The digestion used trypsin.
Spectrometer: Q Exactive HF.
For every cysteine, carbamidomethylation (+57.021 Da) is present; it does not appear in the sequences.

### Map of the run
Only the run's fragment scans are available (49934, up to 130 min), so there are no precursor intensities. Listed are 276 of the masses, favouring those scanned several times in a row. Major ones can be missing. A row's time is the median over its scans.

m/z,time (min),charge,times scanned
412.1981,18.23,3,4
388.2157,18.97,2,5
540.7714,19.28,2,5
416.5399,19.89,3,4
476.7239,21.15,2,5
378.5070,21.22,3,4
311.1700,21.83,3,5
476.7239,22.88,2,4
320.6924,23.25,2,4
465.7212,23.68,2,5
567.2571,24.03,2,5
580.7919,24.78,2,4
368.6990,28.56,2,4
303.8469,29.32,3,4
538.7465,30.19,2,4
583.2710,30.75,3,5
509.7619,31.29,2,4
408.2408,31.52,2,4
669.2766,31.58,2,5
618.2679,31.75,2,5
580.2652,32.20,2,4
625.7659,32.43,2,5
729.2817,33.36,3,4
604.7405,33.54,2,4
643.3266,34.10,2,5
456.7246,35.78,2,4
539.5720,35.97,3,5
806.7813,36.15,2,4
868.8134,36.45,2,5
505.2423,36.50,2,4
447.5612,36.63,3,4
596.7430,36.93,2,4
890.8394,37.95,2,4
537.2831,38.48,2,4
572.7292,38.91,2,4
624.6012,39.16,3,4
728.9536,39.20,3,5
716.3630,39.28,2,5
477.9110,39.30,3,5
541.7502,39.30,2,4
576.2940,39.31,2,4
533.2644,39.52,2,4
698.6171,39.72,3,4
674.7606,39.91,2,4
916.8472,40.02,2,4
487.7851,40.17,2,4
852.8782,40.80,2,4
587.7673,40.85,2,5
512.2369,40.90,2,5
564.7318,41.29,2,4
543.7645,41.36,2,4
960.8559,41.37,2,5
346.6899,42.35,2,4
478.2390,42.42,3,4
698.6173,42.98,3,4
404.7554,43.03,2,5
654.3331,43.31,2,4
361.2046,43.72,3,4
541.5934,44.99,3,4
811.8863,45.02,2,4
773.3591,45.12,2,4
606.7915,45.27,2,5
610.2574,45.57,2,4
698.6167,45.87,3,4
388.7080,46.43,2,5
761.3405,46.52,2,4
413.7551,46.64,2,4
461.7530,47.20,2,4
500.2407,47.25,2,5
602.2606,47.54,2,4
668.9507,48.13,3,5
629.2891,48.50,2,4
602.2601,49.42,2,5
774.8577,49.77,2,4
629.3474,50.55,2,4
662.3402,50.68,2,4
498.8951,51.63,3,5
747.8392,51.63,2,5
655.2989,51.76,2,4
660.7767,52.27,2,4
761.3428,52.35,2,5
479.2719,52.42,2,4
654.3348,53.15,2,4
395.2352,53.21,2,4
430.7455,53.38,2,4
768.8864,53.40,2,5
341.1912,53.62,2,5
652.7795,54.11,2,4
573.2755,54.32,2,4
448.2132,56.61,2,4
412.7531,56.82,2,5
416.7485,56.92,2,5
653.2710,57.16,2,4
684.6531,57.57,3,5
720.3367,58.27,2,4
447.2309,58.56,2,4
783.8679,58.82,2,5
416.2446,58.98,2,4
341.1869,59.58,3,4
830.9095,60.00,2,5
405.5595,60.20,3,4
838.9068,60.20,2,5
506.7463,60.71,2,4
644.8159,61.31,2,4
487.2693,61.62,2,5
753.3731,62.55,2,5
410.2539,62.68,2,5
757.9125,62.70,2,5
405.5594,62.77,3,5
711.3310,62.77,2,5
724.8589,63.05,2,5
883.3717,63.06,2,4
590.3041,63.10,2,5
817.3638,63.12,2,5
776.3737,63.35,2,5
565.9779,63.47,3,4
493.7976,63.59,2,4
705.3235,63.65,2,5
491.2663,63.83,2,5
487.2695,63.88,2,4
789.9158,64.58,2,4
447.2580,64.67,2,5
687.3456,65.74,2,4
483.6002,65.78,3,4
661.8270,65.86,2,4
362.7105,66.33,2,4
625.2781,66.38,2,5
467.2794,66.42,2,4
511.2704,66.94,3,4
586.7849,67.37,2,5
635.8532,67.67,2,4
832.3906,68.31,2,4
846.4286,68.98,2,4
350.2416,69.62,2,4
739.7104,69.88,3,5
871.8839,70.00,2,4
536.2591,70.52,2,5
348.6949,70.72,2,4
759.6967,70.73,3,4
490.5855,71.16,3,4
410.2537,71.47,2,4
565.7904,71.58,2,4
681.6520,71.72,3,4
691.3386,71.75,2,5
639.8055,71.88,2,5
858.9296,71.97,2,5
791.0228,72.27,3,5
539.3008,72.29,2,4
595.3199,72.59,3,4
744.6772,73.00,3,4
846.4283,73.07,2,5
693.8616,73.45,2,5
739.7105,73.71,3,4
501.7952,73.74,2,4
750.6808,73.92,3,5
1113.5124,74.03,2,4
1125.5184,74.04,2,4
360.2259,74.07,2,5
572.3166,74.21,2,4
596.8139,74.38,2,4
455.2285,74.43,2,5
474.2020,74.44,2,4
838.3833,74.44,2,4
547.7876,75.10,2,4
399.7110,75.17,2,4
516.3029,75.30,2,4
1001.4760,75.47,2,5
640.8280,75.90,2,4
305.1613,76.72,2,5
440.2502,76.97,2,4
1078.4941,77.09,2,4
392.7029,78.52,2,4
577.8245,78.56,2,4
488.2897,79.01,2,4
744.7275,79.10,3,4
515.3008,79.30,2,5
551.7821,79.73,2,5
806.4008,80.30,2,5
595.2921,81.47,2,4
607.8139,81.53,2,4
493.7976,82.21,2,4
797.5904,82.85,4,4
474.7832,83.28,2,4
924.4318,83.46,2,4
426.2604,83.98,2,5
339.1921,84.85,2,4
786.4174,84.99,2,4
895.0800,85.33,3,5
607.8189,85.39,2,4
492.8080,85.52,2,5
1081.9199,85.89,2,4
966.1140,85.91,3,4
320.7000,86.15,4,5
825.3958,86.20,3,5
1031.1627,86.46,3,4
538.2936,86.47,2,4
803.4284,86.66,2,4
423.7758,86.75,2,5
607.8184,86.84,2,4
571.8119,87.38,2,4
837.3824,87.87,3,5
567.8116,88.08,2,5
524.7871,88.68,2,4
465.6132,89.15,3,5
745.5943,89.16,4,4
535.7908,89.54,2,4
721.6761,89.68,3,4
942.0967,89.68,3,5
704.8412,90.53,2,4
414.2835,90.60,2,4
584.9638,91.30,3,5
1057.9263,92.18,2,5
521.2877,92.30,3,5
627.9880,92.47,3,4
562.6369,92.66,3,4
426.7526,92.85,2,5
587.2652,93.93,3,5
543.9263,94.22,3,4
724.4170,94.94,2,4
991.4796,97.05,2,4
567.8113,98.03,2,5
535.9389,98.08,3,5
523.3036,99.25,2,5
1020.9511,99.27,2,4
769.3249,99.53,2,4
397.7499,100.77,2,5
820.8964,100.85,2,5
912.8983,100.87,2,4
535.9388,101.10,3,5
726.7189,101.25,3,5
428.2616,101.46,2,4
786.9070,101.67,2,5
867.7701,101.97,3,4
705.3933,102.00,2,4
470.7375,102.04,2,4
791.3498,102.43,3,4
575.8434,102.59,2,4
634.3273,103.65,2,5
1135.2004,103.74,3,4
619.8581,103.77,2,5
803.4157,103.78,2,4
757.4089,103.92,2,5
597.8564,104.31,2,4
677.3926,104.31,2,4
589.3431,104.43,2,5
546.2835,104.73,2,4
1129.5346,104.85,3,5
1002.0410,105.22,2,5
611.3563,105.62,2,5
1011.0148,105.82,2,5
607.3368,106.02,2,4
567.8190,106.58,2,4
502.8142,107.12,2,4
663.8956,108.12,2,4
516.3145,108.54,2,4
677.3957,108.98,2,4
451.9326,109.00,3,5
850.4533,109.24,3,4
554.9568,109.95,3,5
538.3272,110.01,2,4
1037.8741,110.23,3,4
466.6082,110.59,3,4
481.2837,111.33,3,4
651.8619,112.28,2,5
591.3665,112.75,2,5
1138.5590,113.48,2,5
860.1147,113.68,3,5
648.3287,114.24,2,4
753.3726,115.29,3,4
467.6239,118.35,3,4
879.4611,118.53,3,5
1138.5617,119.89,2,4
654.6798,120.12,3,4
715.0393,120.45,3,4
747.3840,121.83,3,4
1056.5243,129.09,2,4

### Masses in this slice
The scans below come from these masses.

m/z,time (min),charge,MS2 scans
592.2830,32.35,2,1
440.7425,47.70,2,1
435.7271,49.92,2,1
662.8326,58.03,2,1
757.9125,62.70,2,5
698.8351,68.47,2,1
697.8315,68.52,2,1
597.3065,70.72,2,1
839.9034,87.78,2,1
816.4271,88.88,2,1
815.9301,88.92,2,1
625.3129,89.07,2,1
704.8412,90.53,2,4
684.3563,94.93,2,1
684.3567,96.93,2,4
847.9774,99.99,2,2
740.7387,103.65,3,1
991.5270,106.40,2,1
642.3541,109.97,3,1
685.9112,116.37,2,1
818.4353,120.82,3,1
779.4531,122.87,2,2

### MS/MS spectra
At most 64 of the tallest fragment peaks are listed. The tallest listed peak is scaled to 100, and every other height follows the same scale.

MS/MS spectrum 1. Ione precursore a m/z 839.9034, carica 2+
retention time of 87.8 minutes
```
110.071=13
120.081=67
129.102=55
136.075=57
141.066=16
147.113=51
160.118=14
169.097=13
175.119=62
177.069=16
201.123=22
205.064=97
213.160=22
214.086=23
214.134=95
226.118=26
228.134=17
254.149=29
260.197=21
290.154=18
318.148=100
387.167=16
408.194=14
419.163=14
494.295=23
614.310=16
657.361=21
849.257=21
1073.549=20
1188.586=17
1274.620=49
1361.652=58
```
Hits:
1. M[Oxidation]GLSSNSDLTYYALK	99%
Assigned peaks: 147.113 y1 +K, 260.197 y2 +L, 494.295 y4 +YA, 657.361 y5 +Y, 1073.549 y9, 1274.620 y11 +SN, 1361.652 y12 +S, 205.064 b2 +M[Oxidation]G, 318.148 b3 +L, 129.102 y1-H2O, 141.066 b2-CH4SO, 254.149 b3-CH4SO, 387.167 b4-H2O, 177.069 a2, 290.154 a3, 201.123 internal LS, 136.075 Imm-Y

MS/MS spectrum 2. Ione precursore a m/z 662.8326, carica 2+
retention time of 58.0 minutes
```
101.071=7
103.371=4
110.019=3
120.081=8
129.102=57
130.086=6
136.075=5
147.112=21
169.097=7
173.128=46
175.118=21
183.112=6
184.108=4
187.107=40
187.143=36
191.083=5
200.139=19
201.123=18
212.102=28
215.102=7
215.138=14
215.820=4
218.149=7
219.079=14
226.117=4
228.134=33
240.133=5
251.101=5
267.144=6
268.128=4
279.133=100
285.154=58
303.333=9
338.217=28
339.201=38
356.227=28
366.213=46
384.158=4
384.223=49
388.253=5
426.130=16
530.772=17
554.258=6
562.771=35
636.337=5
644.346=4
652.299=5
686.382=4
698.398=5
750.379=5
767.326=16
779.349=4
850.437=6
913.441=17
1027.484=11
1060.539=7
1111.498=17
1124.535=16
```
Hits:
1. SIPNYNTM[Oxidation]GLAK	99%
Assigned peaks: 147.112 y1 +K, 218.149 y2 +A, 388.253 y4 +GL, 636.337 y6 +TM[Oxidation], 750.379 y7 +N, 913.441 y8 +Y, 1027.484 y9 +N, 1124.535 y10 +P, 562.771 y10(2+), 201.123 b2 +SI, 129.102 y1-H2O, 130.086 y1-NH3, 200.139 y2-H2O, 686.382 y7-CH4SO, 1060.539 y10-CH4SO, 530.772 y10-CH4SO(2+), 554.258 y10-NH3(2+), 183.112 b2-H2O, 173.128 a2, 136.075 Imm-Y

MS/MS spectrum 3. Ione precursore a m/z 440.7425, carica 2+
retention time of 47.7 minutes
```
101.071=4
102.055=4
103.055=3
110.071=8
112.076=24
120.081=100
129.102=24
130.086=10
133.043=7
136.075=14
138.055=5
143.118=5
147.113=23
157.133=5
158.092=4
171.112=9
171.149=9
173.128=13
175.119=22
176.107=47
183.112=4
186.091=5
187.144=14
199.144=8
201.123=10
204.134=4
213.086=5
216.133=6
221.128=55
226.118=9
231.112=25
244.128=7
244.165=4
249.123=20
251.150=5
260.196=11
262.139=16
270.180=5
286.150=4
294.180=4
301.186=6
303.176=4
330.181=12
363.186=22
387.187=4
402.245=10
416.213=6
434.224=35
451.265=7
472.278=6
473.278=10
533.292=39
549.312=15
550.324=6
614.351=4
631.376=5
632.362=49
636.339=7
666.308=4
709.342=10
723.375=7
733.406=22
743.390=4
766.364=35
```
Hits:
1. FTVVATDK	99%
Assigned peaks: 147.113 y1 +K, 262.139 y2 +D, 363.186 y3 +T, 434.224 y4 +A, 533.292 y5 +V, 632.362 y6 +V, 733.406 y7 +T, 249.123 b2 +FT, 129.102 y1-H2O, 130.086 y1-NH3, 244.128 y2-H2O, 416.213 y4-H2O, 614.351 y6-H2O, 231.112 b2-H2O, 330.181 b3-H2O, 221.128 a2, 143.118 internal VA-CO, 171.112 internal VA, 171.149 internal VV-CO, 173.128 internal TV-CO, 183.112 internal TV-H2O, 199.144 internal VV, 201.123 internal TV, 270.180 internal VVA, 387.187 internal VATD, 120.081 Imm-F

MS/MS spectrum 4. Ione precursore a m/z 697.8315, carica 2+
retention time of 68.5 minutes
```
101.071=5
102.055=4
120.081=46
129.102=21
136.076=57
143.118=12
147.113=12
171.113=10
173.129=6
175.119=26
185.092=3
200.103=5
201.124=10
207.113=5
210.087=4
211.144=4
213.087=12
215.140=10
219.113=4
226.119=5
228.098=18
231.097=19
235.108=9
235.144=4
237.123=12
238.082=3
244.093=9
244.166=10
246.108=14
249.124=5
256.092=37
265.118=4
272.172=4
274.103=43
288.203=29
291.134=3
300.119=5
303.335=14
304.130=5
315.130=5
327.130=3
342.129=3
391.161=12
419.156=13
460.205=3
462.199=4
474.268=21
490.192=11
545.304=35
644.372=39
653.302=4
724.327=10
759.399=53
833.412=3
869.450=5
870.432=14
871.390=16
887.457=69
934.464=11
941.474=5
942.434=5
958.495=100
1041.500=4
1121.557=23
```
Hits:
1. DGTYAQDVAGEIR	99%
Assigned peaks: 175.119 y1 +R, 288.203 y2 +I, 474.268 y4 +GE, 545.304 y5 +A, 644.372 y6 +V, 759.399 y7 +D, 887.457 y8 +Q, 958.495 y9 +A, 1121.557 y10 +Y, 274.103 b3 +DGT, 869.450 y8-H2O, 870.432 y8-NH3, 941.474 y9-NH3, 256.092 b3-H2O, 419.156 b4-H2O, 490.192 b5-H2O, 246.108 a3, 143.118 internal VA-CO, 171.113 internal VA, 200.103 internal AQ, 207.113 internal YA-CO, 235.108 internal YA, 237.123 internal TY-CO, 244.093 internal QD, 265.118 internal TY, 315.130 internal AQD, 101.071 Imm-Q, 102.055 Imm-E, 136.076 Imm-Y

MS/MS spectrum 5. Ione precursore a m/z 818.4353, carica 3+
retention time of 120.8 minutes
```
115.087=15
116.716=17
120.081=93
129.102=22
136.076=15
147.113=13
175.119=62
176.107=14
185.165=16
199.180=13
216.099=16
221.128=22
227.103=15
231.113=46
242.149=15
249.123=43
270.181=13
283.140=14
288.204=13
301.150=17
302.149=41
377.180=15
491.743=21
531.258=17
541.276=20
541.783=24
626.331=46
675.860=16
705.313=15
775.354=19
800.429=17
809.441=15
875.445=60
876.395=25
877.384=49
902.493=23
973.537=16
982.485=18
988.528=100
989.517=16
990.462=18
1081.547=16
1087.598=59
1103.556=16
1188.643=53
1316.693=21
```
Hits:
1. DAVDKPDGLAVLGVLLTATCPGNR with an M+1 precursor	80%
2. DAVDKPDGLAVLGVLLTATCPGN[Deamidated]R	10%
The extra dalton could be deamidation or an isotope peak.
Assigned peaks for the leading candidate: 175.119 y1 +R, 775.354 y7, 876.395 y8 +T, 982.485 b10, 491.743 b10(2+), 1081.547 b11 +V, 541.276 b11(2+), 626.331 b13(2+) +LG, 675.860 b14(2+) +V

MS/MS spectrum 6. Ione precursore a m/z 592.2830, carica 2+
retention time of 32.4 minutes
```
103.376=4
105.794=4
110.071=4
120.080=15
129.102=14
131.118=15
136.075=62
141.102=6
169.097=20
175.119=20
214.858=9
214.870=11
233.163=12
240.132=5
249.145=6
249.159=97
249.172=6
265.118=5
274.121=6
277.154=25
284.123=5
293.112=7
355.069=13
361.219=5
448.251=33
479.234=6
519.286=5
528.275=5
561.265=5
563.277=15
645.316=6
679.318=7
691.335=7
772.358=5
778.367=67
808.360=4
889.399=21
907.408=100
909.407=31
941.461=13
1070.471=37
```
Hits:
1. IYESQDSSVR	99%
Assigned peaks: 175.119 y1 +R, 361.219 y3 +SV, 448.251 y4 +S, 563.277 y5 +D, 691.335 y6 +Q, 778.367 y7 +S, 907.408 y8 +E, 1070.471 y9 +Y, 277.154 b2 +IY, 889.399 y8-H2O, 249.159 a2, 265.118 internal YE-CO, 293.112 internal YE, 136.075 Imm-Y

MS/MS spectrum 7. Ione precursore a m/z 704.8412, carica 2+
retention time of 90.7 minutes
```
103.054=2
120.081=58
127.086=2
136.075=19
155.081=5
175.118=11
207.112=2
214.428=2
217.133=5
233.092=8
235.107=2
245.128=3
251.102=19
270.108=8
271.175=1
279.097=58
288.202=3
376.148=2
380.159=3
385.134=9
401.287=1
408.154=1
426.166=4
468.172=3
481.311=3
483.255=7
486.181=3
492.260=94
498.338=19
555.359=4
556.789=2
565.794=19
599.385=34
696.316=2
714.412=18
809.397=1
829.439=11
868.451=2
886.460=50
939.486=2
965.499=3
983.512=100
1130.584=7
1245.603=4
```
Hits:
1. YDFPGDDTPIIR	99%
Assigned peaks: 175.118 y1 +R, 288.202 y2 +I, 401.287 y3 +I, 498.338 y4 +P, 599.385 y5 +T, 714.412 y6 +D, 829.439 y7 +D, 886.460 y8 +G, 983.512 y9 +P, 492.260 y9(2+), 1130.584 y10 +F, 565.794 y10(2+), 1245.603 y11 +D, 279.097 b2 +YD, 426.166 b3 +F, 271.175 y2-NH3, 481.311 y4-NH3, 868.451 y8-H2O, 965.499 y9-H2O, 483.255 y9-H2O(2+), 556.789 y10-H2O(2+), 408.154 b3-H2O, 251.102 a2, 127.086 internal PG-CO, 155.081 internal PG, 217.133 internal FP-CO, 245.128 internal FP, 270.108 internal PGD, 385.134 internal PGDD, 486.181 internal PGDDT, 120.081 Imm-F, 136.075 Imm-Y

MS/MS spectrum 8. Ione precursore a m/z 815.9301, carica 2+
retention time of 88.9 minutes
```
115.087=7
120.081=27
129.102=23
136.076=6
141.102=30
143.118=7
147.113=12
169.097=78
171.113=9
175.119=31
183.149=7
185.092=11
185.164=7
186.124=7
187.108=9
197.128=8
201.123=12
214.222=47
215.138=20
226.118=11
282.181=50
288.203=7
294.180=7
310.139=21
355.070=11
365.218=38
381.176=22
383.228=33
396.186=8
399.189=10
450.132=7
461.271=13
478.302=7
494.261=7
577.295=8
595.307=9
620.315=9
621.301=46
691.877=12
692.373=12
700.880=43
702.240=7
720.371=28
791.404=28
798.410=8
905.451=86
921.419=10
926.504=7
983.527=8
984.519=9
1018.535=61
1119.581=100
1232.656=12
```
Hits:
1. ETPALTINAVCGSGLK	99%
Assigned peaks: 147.113 y1 +K, 461.271 y5, 621.301 y6 +C, 720.371 y7 +V, 791.404 y8 +A, 905.451 y9 +N, 1018.535 y10 +I, 1119.581 y11 +T, 1232.656 y12 +L, 700.880 y14(2+) +PA, 399.189 b4, 129.102 y1-H2O, 691.877 y14-H2O(2+), 692.373 y14-NH3(2+), 310.139 b3-H2O, 381.176 b4-H2O, 494.261 b5-H2O, 595.307 b6-H2O, 141.102 internal PA-CO, 143.118 internal AV-CO, 169.097 internal PA, 171.113 internal AV, 197.128 internal LT-H2O, 215.138 internal LT, 282.181 internal PAL, 383.228 internal TPAL

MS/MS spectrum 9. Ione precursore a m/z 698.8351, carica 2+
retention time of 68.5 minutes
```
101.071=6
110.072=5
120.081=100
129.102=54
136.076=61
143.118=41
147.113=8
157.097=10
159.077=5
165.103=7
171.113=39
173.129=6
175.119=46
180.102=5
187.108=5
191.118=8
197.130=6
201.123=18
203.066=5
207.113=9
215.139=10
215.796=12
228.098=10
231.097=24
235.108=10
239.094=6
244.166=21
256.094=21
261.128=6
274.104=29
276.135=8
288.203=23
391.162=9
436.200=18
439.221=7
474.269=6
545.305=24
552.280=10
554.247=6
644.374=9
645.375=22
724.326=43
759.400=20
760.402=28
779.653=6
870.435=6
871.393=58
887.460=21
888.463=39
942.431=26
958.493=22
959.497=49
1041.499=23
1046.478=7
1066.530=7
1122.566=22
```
Hits:
1. DGTYAQDVAGEIR with an M+2 precursor	99%
Assigned peaks: 175.119 y1 +R, 288.203 y2 +I, 474.269 y4 +GE, 545.305 y5 +A, 644.374 y6 +V, 759.400 y7 +D, 887.460 y8 +Q, 958.493 y9 +A, 274.104 b3 +DGT, 870.435 y8-NH3, 552.280 y10-H2O(2+), 256.094 b3-H2O, 101.071 Imm-Q, 136.076 Imm-Y, 645.375 y6 M+1, 760.402 y7 M+1, 888.463 y8 M+1, 959.497 y9 M+1

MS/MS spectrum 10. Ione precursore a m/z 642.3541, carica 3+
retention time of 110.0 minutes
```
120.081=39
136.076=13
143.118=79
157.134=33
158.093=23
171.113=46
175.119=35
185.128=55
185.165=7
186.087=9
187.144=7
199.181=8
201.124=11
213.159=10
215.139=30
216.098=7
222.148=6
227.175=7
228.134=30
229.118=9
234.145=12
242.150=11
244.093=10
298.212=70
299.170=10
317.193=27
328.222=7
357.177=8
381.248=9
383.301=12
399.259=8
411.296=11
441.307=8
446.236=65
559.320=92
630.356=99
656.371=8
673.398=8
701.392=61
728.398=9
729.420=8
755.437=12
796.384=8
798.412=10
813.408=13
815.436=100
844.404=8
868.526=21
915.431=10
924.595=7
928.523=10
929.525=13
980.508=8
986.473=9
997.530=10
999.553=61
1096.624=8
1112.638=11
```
Hits:
1. GIADQTNLLALNAAIEAAR	85%
2. GVAEQTNLLALNAAIEAAR	10%
Another sequence also explains some of the peaks.
Assigned peaks for the leading candidate: 175.119 y1 +R, 317.193 y3 +AA, 446.236 y4 +E, 559.320 y5 +I, 630.356 y6 +A, 701.392 y7 +A, 815.436 y8 +N, 928.523 y9 +L, 999.553 y10 +A, 1112.638 y11 +L, 171.113 b2 +GI, 242.150 b3 +A, 357.177 b4 +D, 813.408 b8, 997.530 b10 +LA, 158.093 y1-NH3, 798.412 y8-NH3, 796.384 b8-NH3, 980.508 b10-NH3, 143.118 a2, 157.134 internal IA-CO, 185.128 internal IA, 186.087 internal NA, 199.181 internal LL-CO, 216.098 internal TN, 227.175 internal LL, 228.134 internal NL, 244.093 internal DQ, 298.212 internal LLA, 299.170 internal ALN, 411.296 internal LLAL

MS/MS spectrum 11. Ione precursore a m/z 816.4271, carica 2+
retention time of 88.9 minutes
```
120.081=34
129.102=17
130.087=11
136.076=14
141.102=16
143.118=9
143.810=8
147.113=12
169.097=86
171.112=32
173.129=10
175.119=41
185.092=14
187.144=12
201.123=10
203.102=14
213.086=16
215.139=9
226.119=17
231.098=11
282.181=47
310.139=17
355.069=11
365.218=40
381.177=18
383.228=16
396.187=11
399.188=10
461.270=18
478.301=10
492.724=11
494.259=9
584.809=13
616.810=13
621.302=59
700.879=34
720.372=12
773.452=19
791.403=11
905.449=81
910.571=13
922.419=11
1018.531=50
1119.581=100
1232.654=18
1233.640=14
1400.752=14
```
Hits:
1. ETPALTINAVCGSGLK with an M+1 precursor	99%
Assigned peaks: 147.113 y1 +K, 461.270 y5, 621.302 y6 +C, 720.372 y7 +V, 791.403 y8 +A, 905.449 y9 +N, 1018.531 y10 +I, 1119.581 y11 +T, 1232.654 y12 +L, 1400.752 y14 +PA, 700.879 y14(2+), 231.098 b2 +ET, 399.188 b4 +PA, 129.102 y1-H2O, 130.087 y1-NH3, 213.086 b2-H2O, 310.139 b3-H2O, 381.177 b4-H2O, 494.259 b5-H2O, 203.102 a2, 141.102 internal PA-CO, 143.118 internal AV-CO, 169.097 internal PA, 171.112 internal AV, 187.144 internal LT-CO, 215.139 internal LT, 282.181 internal PAL, 383.228 internal TPAL

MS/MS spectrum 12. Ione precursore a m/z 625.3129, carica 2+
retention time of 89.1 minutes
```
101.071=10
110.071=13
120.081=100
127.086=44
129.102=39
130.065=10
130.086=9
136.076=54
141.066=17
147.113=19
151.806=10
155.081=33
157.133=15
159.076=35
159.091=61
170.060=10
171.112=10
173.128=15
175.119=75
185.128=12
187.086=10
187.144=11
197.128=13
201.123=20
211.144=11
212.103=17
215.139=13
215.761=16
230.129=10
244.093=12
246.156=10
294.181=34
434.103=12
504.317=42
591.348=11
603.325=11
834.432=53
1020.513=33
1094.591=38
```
Hits:
1. GTAWDQSPIFK	99%
Assigned peaks: 147.113 y1 +K, 294.181 y2 +F, 504.317 y4 +PI, 591.348 y5 +S, 834.432 y7 +DQ, 1020.513 y8 +W, 159.076 b2 +GT, 129.102 y1-H2O, 130.086 y1-NH3, 141.066 b2-H2O, 212.103 b3-H2O, 211.144 internal PI, 244.093 internal DQ, 101.071 Imm-Q, 120.081 Imm-F, 159.091 Imm-W

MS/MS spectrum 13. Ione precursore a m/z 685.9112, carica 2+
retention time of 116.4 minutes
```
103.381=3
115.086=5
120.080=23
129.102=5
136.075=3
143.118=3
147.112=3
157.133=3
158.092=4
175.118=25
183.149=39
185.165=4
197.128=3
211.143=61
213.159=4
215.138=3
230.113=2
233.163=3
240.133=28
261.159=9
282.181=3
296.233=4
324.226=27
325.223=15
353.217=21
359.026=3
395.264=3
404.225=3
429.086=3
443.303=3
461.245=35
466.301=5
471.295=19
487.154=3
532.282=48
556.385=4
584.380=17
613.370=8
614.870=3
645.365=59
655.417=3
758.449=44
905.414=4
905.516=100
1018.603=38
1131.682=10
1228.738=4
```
Hits:
1. AAPLIFLIAGTGAR	99%
Assigned peaks: 175.118 y1 +R, 404.225 y4 +TGA, 461.245 y5 +G, 532.282 y6 +A, 645.365 y7 +I, 758.449 y8 +L, 905.516 y9 +F, 1018.603 y10 +I, 1131.682 y11 +L, 1228.738 y12 +P, 614.870 y12(2+), 240.133 b3 +AAP, 353.217 b4 +L, 466.301 b5 +I, 613.370 b6 +F, 158.092 y1-NH3, 115.086 a2, 325.223 a4, 183.149 internal PL-CO, 211.143 internal PL, 230.113 internal AGT, 233.163 internal IF-CO, 261.159 internal IF, 282.181 internal APL, 324.226 internal PLI, 395.264 internal APLI, 471.295 internal PLIF, 584.380 internal PLIFL, 120.080 Imm-F

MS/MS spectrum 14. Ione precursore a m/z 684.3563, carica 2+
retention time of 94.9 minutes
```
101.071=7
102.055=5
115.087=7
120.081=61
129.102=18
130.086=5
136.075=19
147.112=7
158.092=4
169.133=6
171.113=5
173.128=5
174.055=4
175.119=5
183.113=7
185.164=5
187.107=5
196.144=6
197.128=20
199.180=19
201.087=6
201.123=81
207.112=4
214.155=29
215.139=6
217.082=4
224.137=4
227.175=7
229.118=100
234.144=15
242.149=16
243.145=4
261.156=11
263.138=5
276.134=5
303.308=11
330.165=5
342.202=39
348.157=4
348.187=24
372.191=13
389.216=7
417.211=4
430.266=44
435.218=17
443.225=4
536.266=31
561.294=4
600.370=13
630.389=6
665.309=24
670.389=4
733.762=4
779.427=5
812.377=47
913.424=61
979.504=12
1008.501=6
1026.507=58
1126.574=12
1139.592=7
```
Hits:
1. DLILTFETSSGGK	99%
Assigned peaks: 147.112 y1 +K, 261.156 y3 +GG, 348.187 y4 +S, 435.218 y5 +S, 536.266 y6 +T, 665.309 y7 +E, 812.377 y8 +F, 913.424 y9 +T, 1026.507 y10 +L, 1139.592 y11 +I, 229.118 b2 +DL, 342.202 b3 +I, 129.102 y1-H2O, 130.086 y1-NH3, 187.107 y2-NH3, 243.145 y3-H2O, 417.211 y5-H2O, 1008.501 y10-H2O, 561.294 y11-H2O(2+), 201.123 a2, 197.128 internal LT-H2O, 199.180 internal LI-CO, 215.139 internal LT, 227.175 internal LI, 102.055 Imm-E, 120.081 Imm-F

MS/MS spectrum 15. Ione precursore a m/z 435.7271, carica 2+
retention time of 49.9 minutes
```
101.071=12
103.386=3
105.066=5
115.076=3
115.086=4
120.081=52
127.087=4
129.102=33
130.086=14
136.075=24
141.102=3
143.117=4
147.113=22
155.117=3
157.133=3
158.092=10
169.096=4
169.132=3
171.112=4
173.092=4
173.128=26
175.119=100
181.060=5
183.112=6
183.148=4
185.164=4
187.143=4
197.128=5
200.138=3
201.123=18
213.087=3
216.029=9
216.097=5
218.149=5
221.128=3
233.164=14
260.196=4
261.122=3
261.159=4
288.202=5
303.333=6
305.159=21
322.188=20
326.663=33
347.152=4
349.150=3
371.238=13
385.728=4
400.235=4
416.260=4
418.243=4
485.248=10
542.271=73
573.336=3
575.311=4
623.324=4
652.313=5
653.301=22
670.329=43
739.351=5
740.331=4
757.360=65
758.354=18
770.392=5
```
Hits:
1. LSQGYFR	99%
Assigned peaks: 175.119 y1 +R, 322.188 y2 +F, 485.248 y3 +Y, 542.271 y4 +G, 670.329 y5 +Q, 757.360 y6 +S, 201.123 b2 +LS, 158.092 y1-NH3, 305.159 y2-NH3, 653.301 y5-NH3, 739.351 y6-H2O, 740.331 y6-NH3, 183.112 b2-H2O, 173.128 a2, 216.097 internal SQ, 349.150 internal QGY, 101.071 Imm-Q, 120.081 Imm-F, 136.075 Imm-Y

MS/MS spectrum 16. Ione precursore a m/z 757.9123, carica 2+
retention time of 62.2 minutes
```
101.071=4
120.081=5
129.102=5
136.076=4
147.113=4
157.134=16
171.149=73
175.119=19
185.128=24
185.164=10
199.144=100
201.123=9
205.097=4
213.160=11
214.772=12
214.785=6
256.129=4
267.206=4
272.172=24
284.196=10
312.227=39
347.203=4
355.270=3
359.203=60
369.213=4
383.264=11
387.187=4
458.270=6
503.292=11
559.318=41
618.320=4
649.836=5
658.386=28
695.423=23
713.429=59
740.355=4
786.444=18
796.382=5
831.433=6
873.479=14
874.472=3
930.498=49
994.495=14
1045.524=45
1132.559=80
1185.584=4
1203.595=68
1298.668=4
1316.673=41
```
Hits:
1. VVLASN[Deamidated]GSQVTVSPR	99%
Assigned peaks: 175.119 y1 +R, 272.172 y2 +P, 359.203 y3 +S, 458.270 y4 +V, 559.318 y5 +T, 658.386 y6 +V, 786.444 y7 +Q, 873.479 y8 +S, 930.498 y9 +G, 1045.524 y10 +N[Deamidated], 1132.559 y11 +S, 1203.595 y12 +A, 1316.673 y13 +L, 199.144 b2 +VV, 312.227 b3 +L, 383.264 b4 +A, 1185.584 y12-H2O, 1298.668 y13-H2O, 649.836 y13-H2O(2+), 171.149 a2, 355.270 a4, 157.134 internal LA-CO, 185.128 internal LA, 185.164 internal VL-CO, 201.123 internal VT, 213.160 internal VL, 284.196 internal VLA, 387.187 internal LASN[Deamidated], 101.071 Imm-Q

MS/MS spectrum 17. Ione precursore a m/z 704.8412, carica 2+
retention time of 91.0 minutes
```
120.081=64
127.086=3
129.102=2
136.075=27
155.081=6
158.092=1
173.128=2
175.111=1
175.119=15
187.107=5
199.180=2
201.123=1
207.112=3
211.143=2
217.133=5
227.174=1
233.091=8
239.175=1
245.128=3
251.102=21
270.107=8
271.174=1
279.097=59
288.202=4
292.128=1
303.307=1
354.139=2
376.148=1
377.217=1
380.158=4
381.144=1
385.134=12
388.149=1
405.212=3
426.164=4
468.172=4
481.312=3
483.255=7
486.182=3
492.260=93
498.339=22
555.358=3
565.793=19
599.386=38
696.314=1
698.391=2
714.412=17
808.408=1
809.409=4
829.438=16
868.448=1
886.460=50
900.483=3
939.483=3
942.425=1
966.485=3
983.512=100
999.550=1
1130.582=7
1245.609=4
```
The same precursor as scan 7 and at about the same time. Recurring here: that scan's y6, y7, y8, y9, y9(2+), y10, y10(2+) and y11.
Hits:
1. YDFPGDDTPIIR	99%
Assigned peaks: 175.119 y1 +R, 288.202 y2 +I, 498.339 y4 +PI, 599.386 y5 +T, 714.412 y6 +D, 829.438 y7 +D, 886.460 y8 +G, 983.512 y9 +P, 492.260 y9(2+), 1130.582 y10 +F, 565.793 y10(2+), 1245.609 y11 +D, 279.097 b2 +YD, 426.164 b3 +F, 158.092 y1-NH3, 271.174 y2-NH3, 481.312 y4-NH3, 868.448 y8-H2O, 966.485 y9-NH3, 483.255 y9-H2O(2+), 251.102 a2, 127.086 internal PG-CO, 155.081 internal PG, 199.180 internal II-CO, 211.143 internal PI, 217.133 internal FP-CO, 227.174 internal II, 245.128 internal FP, 270.107 internal PGD, 385.134 internal PGDD, 486.182 internal PGDDT, 120.081 Imm-F, 136.075 Imm-Y

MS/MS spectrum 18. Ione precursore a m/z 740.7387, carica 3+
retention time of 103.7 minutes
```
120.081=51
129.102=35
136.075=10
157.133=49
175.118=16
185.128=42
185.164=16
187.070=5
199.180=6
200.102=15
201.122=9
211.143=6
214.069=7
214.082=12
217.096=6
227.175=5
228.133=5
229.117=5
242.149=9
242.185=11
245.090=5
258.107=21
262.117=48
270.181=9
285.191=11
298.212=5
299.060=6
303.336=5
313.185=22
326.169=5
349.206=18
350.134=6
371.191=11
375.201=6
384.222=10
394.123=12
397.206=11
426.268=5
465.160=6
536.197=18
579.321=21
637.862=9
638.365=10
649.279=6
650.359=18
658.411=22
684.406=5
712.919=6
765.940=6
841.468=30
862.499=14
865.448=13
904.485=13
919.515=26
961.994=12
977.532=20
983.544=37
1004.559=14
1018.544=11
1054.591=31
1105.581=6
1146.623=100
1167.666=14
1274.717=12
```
Hits:
1. ALIDYDAALKPALSQAGFVTR	90%
Assigned peaks: 175.118 y1 +R, 579.321 y5, 650.359 y6 +A, 865.448 y8 +SQ, 1146.623 y11 +PAL, 1274.717 y12 +K, 637.862 y12(2+), 904.485 y17(2+), 961.994 y18(2+) +D, 1018.544 y19(2+) +I, 185.128 b2 +AL, 298.212 b3 +I, 157.133 a2, 258.107 internal DAA, 350.134 internal YDA, 371.191 internal DAAL, 375.201 internal AGFV, 394.123 internal DYD, 465.160 internal DYDA, 120.081 Imm-F, 136.075 Imm-Y, 638.365 y12(2+) M+1
Further peaks fit a co-eluting peptide: AGALIAPIQIVEER, charge 2, m/z 740.43; its peaks: 200.102 b3, 313.185 b4, 426.268 b5, 983.544 y8, 1054.591 y9, 1167.666 y10

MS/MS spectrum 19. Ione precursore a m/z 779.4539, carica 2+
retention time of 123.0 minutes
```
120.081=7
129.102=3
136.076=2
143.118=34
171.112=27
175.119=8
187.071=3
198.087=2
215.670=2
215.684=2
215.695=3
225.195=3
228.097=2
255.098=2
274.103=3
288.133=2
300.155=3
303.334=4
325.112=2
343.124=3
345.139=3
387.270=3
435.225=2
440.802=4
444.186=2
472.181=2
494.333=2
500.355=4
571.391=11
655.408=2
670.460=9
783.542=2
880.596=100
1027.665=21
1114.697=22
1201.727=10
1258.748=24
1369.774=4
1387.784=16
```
Hits:
1. AVEGSSFPLVALLVR	99%
Assigned peaks: 175.119 y1 +R, 387.270 y3 +LV, 500.355 y4 +L, 571.391 y5 +A, 670.460 y6 +V, 783.542 y7 +L, 880.596 y8 +P, 440.802 y8(2+), 1027.665 y9 +F, 1114.697 y10 +S, 1201.727 y11 +S, 1258.748 y12 +G, 1387.784 y13 +E, 171.112 b2 +AV, 300.155 b3 +E, 1369.774 y13-H2O, 143.118 a2, 187.071 internal EG, 274.103 internal EGS, 494.333 internal PLVAL, 120.081 Imm-F

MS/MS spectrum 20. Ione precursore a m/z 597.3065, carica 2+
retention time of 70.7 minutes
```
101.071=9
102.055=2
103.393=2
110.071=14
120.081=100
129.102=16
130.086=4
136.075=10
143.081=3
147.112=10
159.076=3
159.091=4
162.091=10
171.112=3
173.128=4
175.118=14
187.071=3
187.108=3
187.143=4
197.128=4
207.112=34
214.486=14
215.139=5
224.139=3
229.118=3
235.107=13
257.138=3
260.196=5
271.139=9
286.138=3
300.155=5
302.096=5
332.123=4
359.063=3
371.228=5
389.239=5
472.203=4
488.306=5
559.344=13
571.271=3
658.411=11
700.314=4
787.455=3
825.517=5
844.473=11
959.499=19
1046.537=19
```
Hits:
1. FSDGEVAVEIK	99%
Assigned peaks: 147.112 y1 +K, 260.196 y2 +I, 389.239 y3 +E, 488.306 y4 +V, 559.344 y5 +A, 658.411 y6 +V, 787.455 y7 +E, 844.473 y8 +G, 959.499 y9 +D, 1046.537 y10 +S, 235.107 b2 +FS, 129.102 y1-H2O, 130.086 y1-NH3, 371.228 y3-H2O, 332.123 b3-H2O, 207.112 a2, 159.076 internal GE-CO, 171.112 internal VA, 187.071 internal GE, 229.118 internal EV, 286.138 internal GEV, 300.155 internal EVA, 302.096 internal DGE, 102.055 Imm-E, 120.081 Imm-F

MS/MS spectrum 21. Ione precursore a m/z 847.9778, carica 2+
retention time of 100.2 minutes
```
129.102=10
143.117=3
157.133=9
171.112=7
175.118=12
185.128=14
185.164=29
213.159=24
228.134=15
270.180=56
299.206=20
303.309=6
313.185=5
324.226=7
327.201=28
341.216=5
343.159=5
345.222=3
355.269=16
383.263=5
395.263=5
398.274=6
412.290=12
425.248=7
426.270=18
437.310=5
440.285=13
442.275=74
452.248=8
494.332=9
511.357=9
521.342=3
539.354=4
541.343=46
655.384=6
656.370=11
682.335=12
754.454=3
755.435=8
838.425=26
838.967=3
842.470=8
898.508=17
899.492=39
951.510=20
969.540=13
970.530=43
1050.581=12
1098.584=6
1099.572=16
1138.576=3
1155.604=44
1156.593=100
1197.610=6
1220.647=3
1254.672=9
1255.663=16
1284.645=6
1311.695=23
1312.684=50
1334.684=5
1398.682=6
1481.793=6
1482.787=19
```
Hits: unidentified

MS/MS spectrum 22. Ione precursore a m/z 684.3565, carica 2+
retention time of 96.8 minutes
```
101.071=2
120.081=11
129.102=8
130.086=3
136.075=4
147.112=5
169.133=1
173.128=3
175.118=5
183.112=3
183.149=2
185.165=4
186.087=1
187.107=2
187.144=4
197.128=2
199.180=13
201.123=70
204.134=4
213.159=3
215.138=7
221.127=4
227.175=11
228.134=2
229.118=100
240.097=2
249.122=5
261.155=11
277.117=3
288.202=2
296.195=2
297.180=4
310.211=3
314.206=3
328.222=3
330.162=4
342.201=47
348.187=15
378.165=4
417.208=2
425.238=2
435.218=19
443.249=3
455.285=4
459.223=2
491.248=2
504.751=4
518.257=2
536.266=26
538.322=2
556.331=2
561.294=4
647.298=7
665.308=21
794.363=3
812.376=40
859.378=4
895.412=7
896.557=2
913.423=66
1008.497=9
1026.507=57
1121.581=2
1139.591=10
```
Same precursor as scan 14, but 2 min later. The peaks in common include that scan's y4, y5, y6, y7, y8, y9, y10 and y11.
Hits:
1. DLILTFETSSGGK	99%
Assigned peaks: 147.112 y1 +K, 204.134 y2 +G, 261.155 y3 +G, 348.187 y4 +S, 435.218 y5 +S, 536.266 y6 +T, 665.308 y7 +E, 812.376 y8 +F, 913.423 y9 +T, 1026.507 y10 +L, 1139.591 y11 +I, 229.118 b2 +DL, 342.201 b3 +I, 455.285 b4 +L, 556.331 b5 +T, 129.102 y1-H2O, 130.086 y1-NH3, 187.107 y2-NH3, 417.208 y5-H2O, 518.257 y6-H2O, 647.298 y7-H2O, 794.363 y8-H2O, 895.412 y9-H2O, 1008.497 y10-H2O, 504.751 y10-H2O(2+), 1121.581 y11-H2O, 561.294 y11-H2O(2+), 538.322 b5-H2O, 201.123 a2, 314.206 a3, 187.144 internal LT-CO, 197.128 internal LT-H2O, 199.180 internal LI-CO, 215.138 internal LT, 221.127 internal TF-CO, 227.175 internal LI, 249.122 internal TF, 277.117 internal FE, 310.211 internal ILT-H2O, 328.222 internal ILT, 378.165 internal TFE, 491.248 internal LTFE, 120.081 Imm-F

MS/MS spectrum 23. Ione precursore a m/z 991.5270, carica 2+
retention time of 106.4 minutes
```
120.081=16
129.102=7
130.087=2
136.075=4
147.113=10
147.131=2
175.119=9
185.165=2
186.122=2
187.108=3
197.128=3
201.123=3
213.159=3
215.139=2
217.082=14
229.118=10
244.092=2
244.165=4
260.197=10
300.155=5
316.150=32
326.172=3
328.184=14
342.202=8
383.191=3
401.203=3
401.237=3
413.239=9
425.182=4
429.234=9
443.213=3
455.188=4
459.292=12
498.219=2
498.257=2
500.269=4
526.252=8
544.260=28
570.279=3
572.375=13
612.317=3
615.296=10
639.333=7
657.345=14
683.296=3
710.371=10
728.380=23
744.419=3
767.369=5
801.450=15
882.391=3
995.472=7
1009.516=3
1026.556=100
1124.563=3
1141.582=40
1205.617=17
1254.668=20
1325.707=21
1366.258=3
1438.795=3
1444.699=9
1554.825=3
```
Hits:
1. TDVLDLAIDPQGGDIAQLK	99%
Assigned peaks: 147.113 y1 +K, 260.197 y2 +L, 459.292 y4 +AQ, 572.375 y5 +I, 744.419 y7 +GD, 801.450 y8 +G, 1026.556 y10 +PQ, 1141.582 y11 +D, 1254.668 y12 +I, 1325.707 y13 +A, 1438.795 y14 +L, 217.082 b2 +TD, 316.150 b3 +V, 429.234 b4 +L, 544.260 b5 +D, 657.345 b6 +L, 728.380 b7 +A, 129.102 y1-H2O, 130.087 y1-NH3, 1124.563 y11-NH3, 526.252 b5-H2O, 639.333 b6-H2O, 710.371 b7-H2O, 401.237 a4, 185.165 internal VL-CO, 201.123 internal LD-CO, 213.159 internal VL, 229.118 internal LD, 300.155 internal DLA, 326.172 internal IDP, 328.184 internal DVL, 342.202 internal LDL, 413.239 internal LDLA, 443.213 internal DVLD, 455.188 internal PQGGD

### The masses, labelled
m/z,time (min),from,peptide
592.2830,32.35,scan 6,IYESQDSSVR
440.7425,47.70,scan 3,FTVVATDK
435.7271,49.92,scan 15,LSQGYFR
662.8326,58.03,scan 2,SIPNYNTM[Oxidation]GLAK
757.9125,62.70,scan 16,VVLASN[Deamidated]GSQVTVSPR
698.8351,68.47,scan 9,DGTYAQDVAGEIR with an M+2 precursor
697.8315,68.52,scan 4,DGTYAQDVAGEIR
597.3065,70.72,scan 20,FSDGEVAVEIK
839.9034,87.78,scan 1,M[Oxidation]GLSSNSDLTYYALK
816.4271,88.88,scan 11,ETPALTINAVCGSGLK with an M+1 precursor
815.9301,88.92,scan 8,ETPALTINAVCGSGLK
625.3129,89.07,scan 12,GTAWDQSPIFK
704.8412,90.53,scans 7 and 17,YDFPGDDTPIIR
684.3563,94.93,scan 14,DLILTFETSSGGK
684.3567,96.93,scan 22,DLILTFETSSGGK
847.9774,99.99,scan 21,unknown
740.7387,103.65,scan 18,ALIDYDAALKPALSQAGFVTR
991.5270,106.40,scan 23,TDVLDLAIDPQGGDIAQLK
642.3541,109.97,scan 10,GIADQTNLLALNAAIEAAR
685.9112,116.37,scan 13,AAPLIFLIAGTGAR
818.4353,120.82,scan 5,DAVDKPDGLAVLGVLLTATCPGNR with an M+1 precursor (uncertain)
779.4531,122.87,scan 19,AVEGSSFPLVALLVR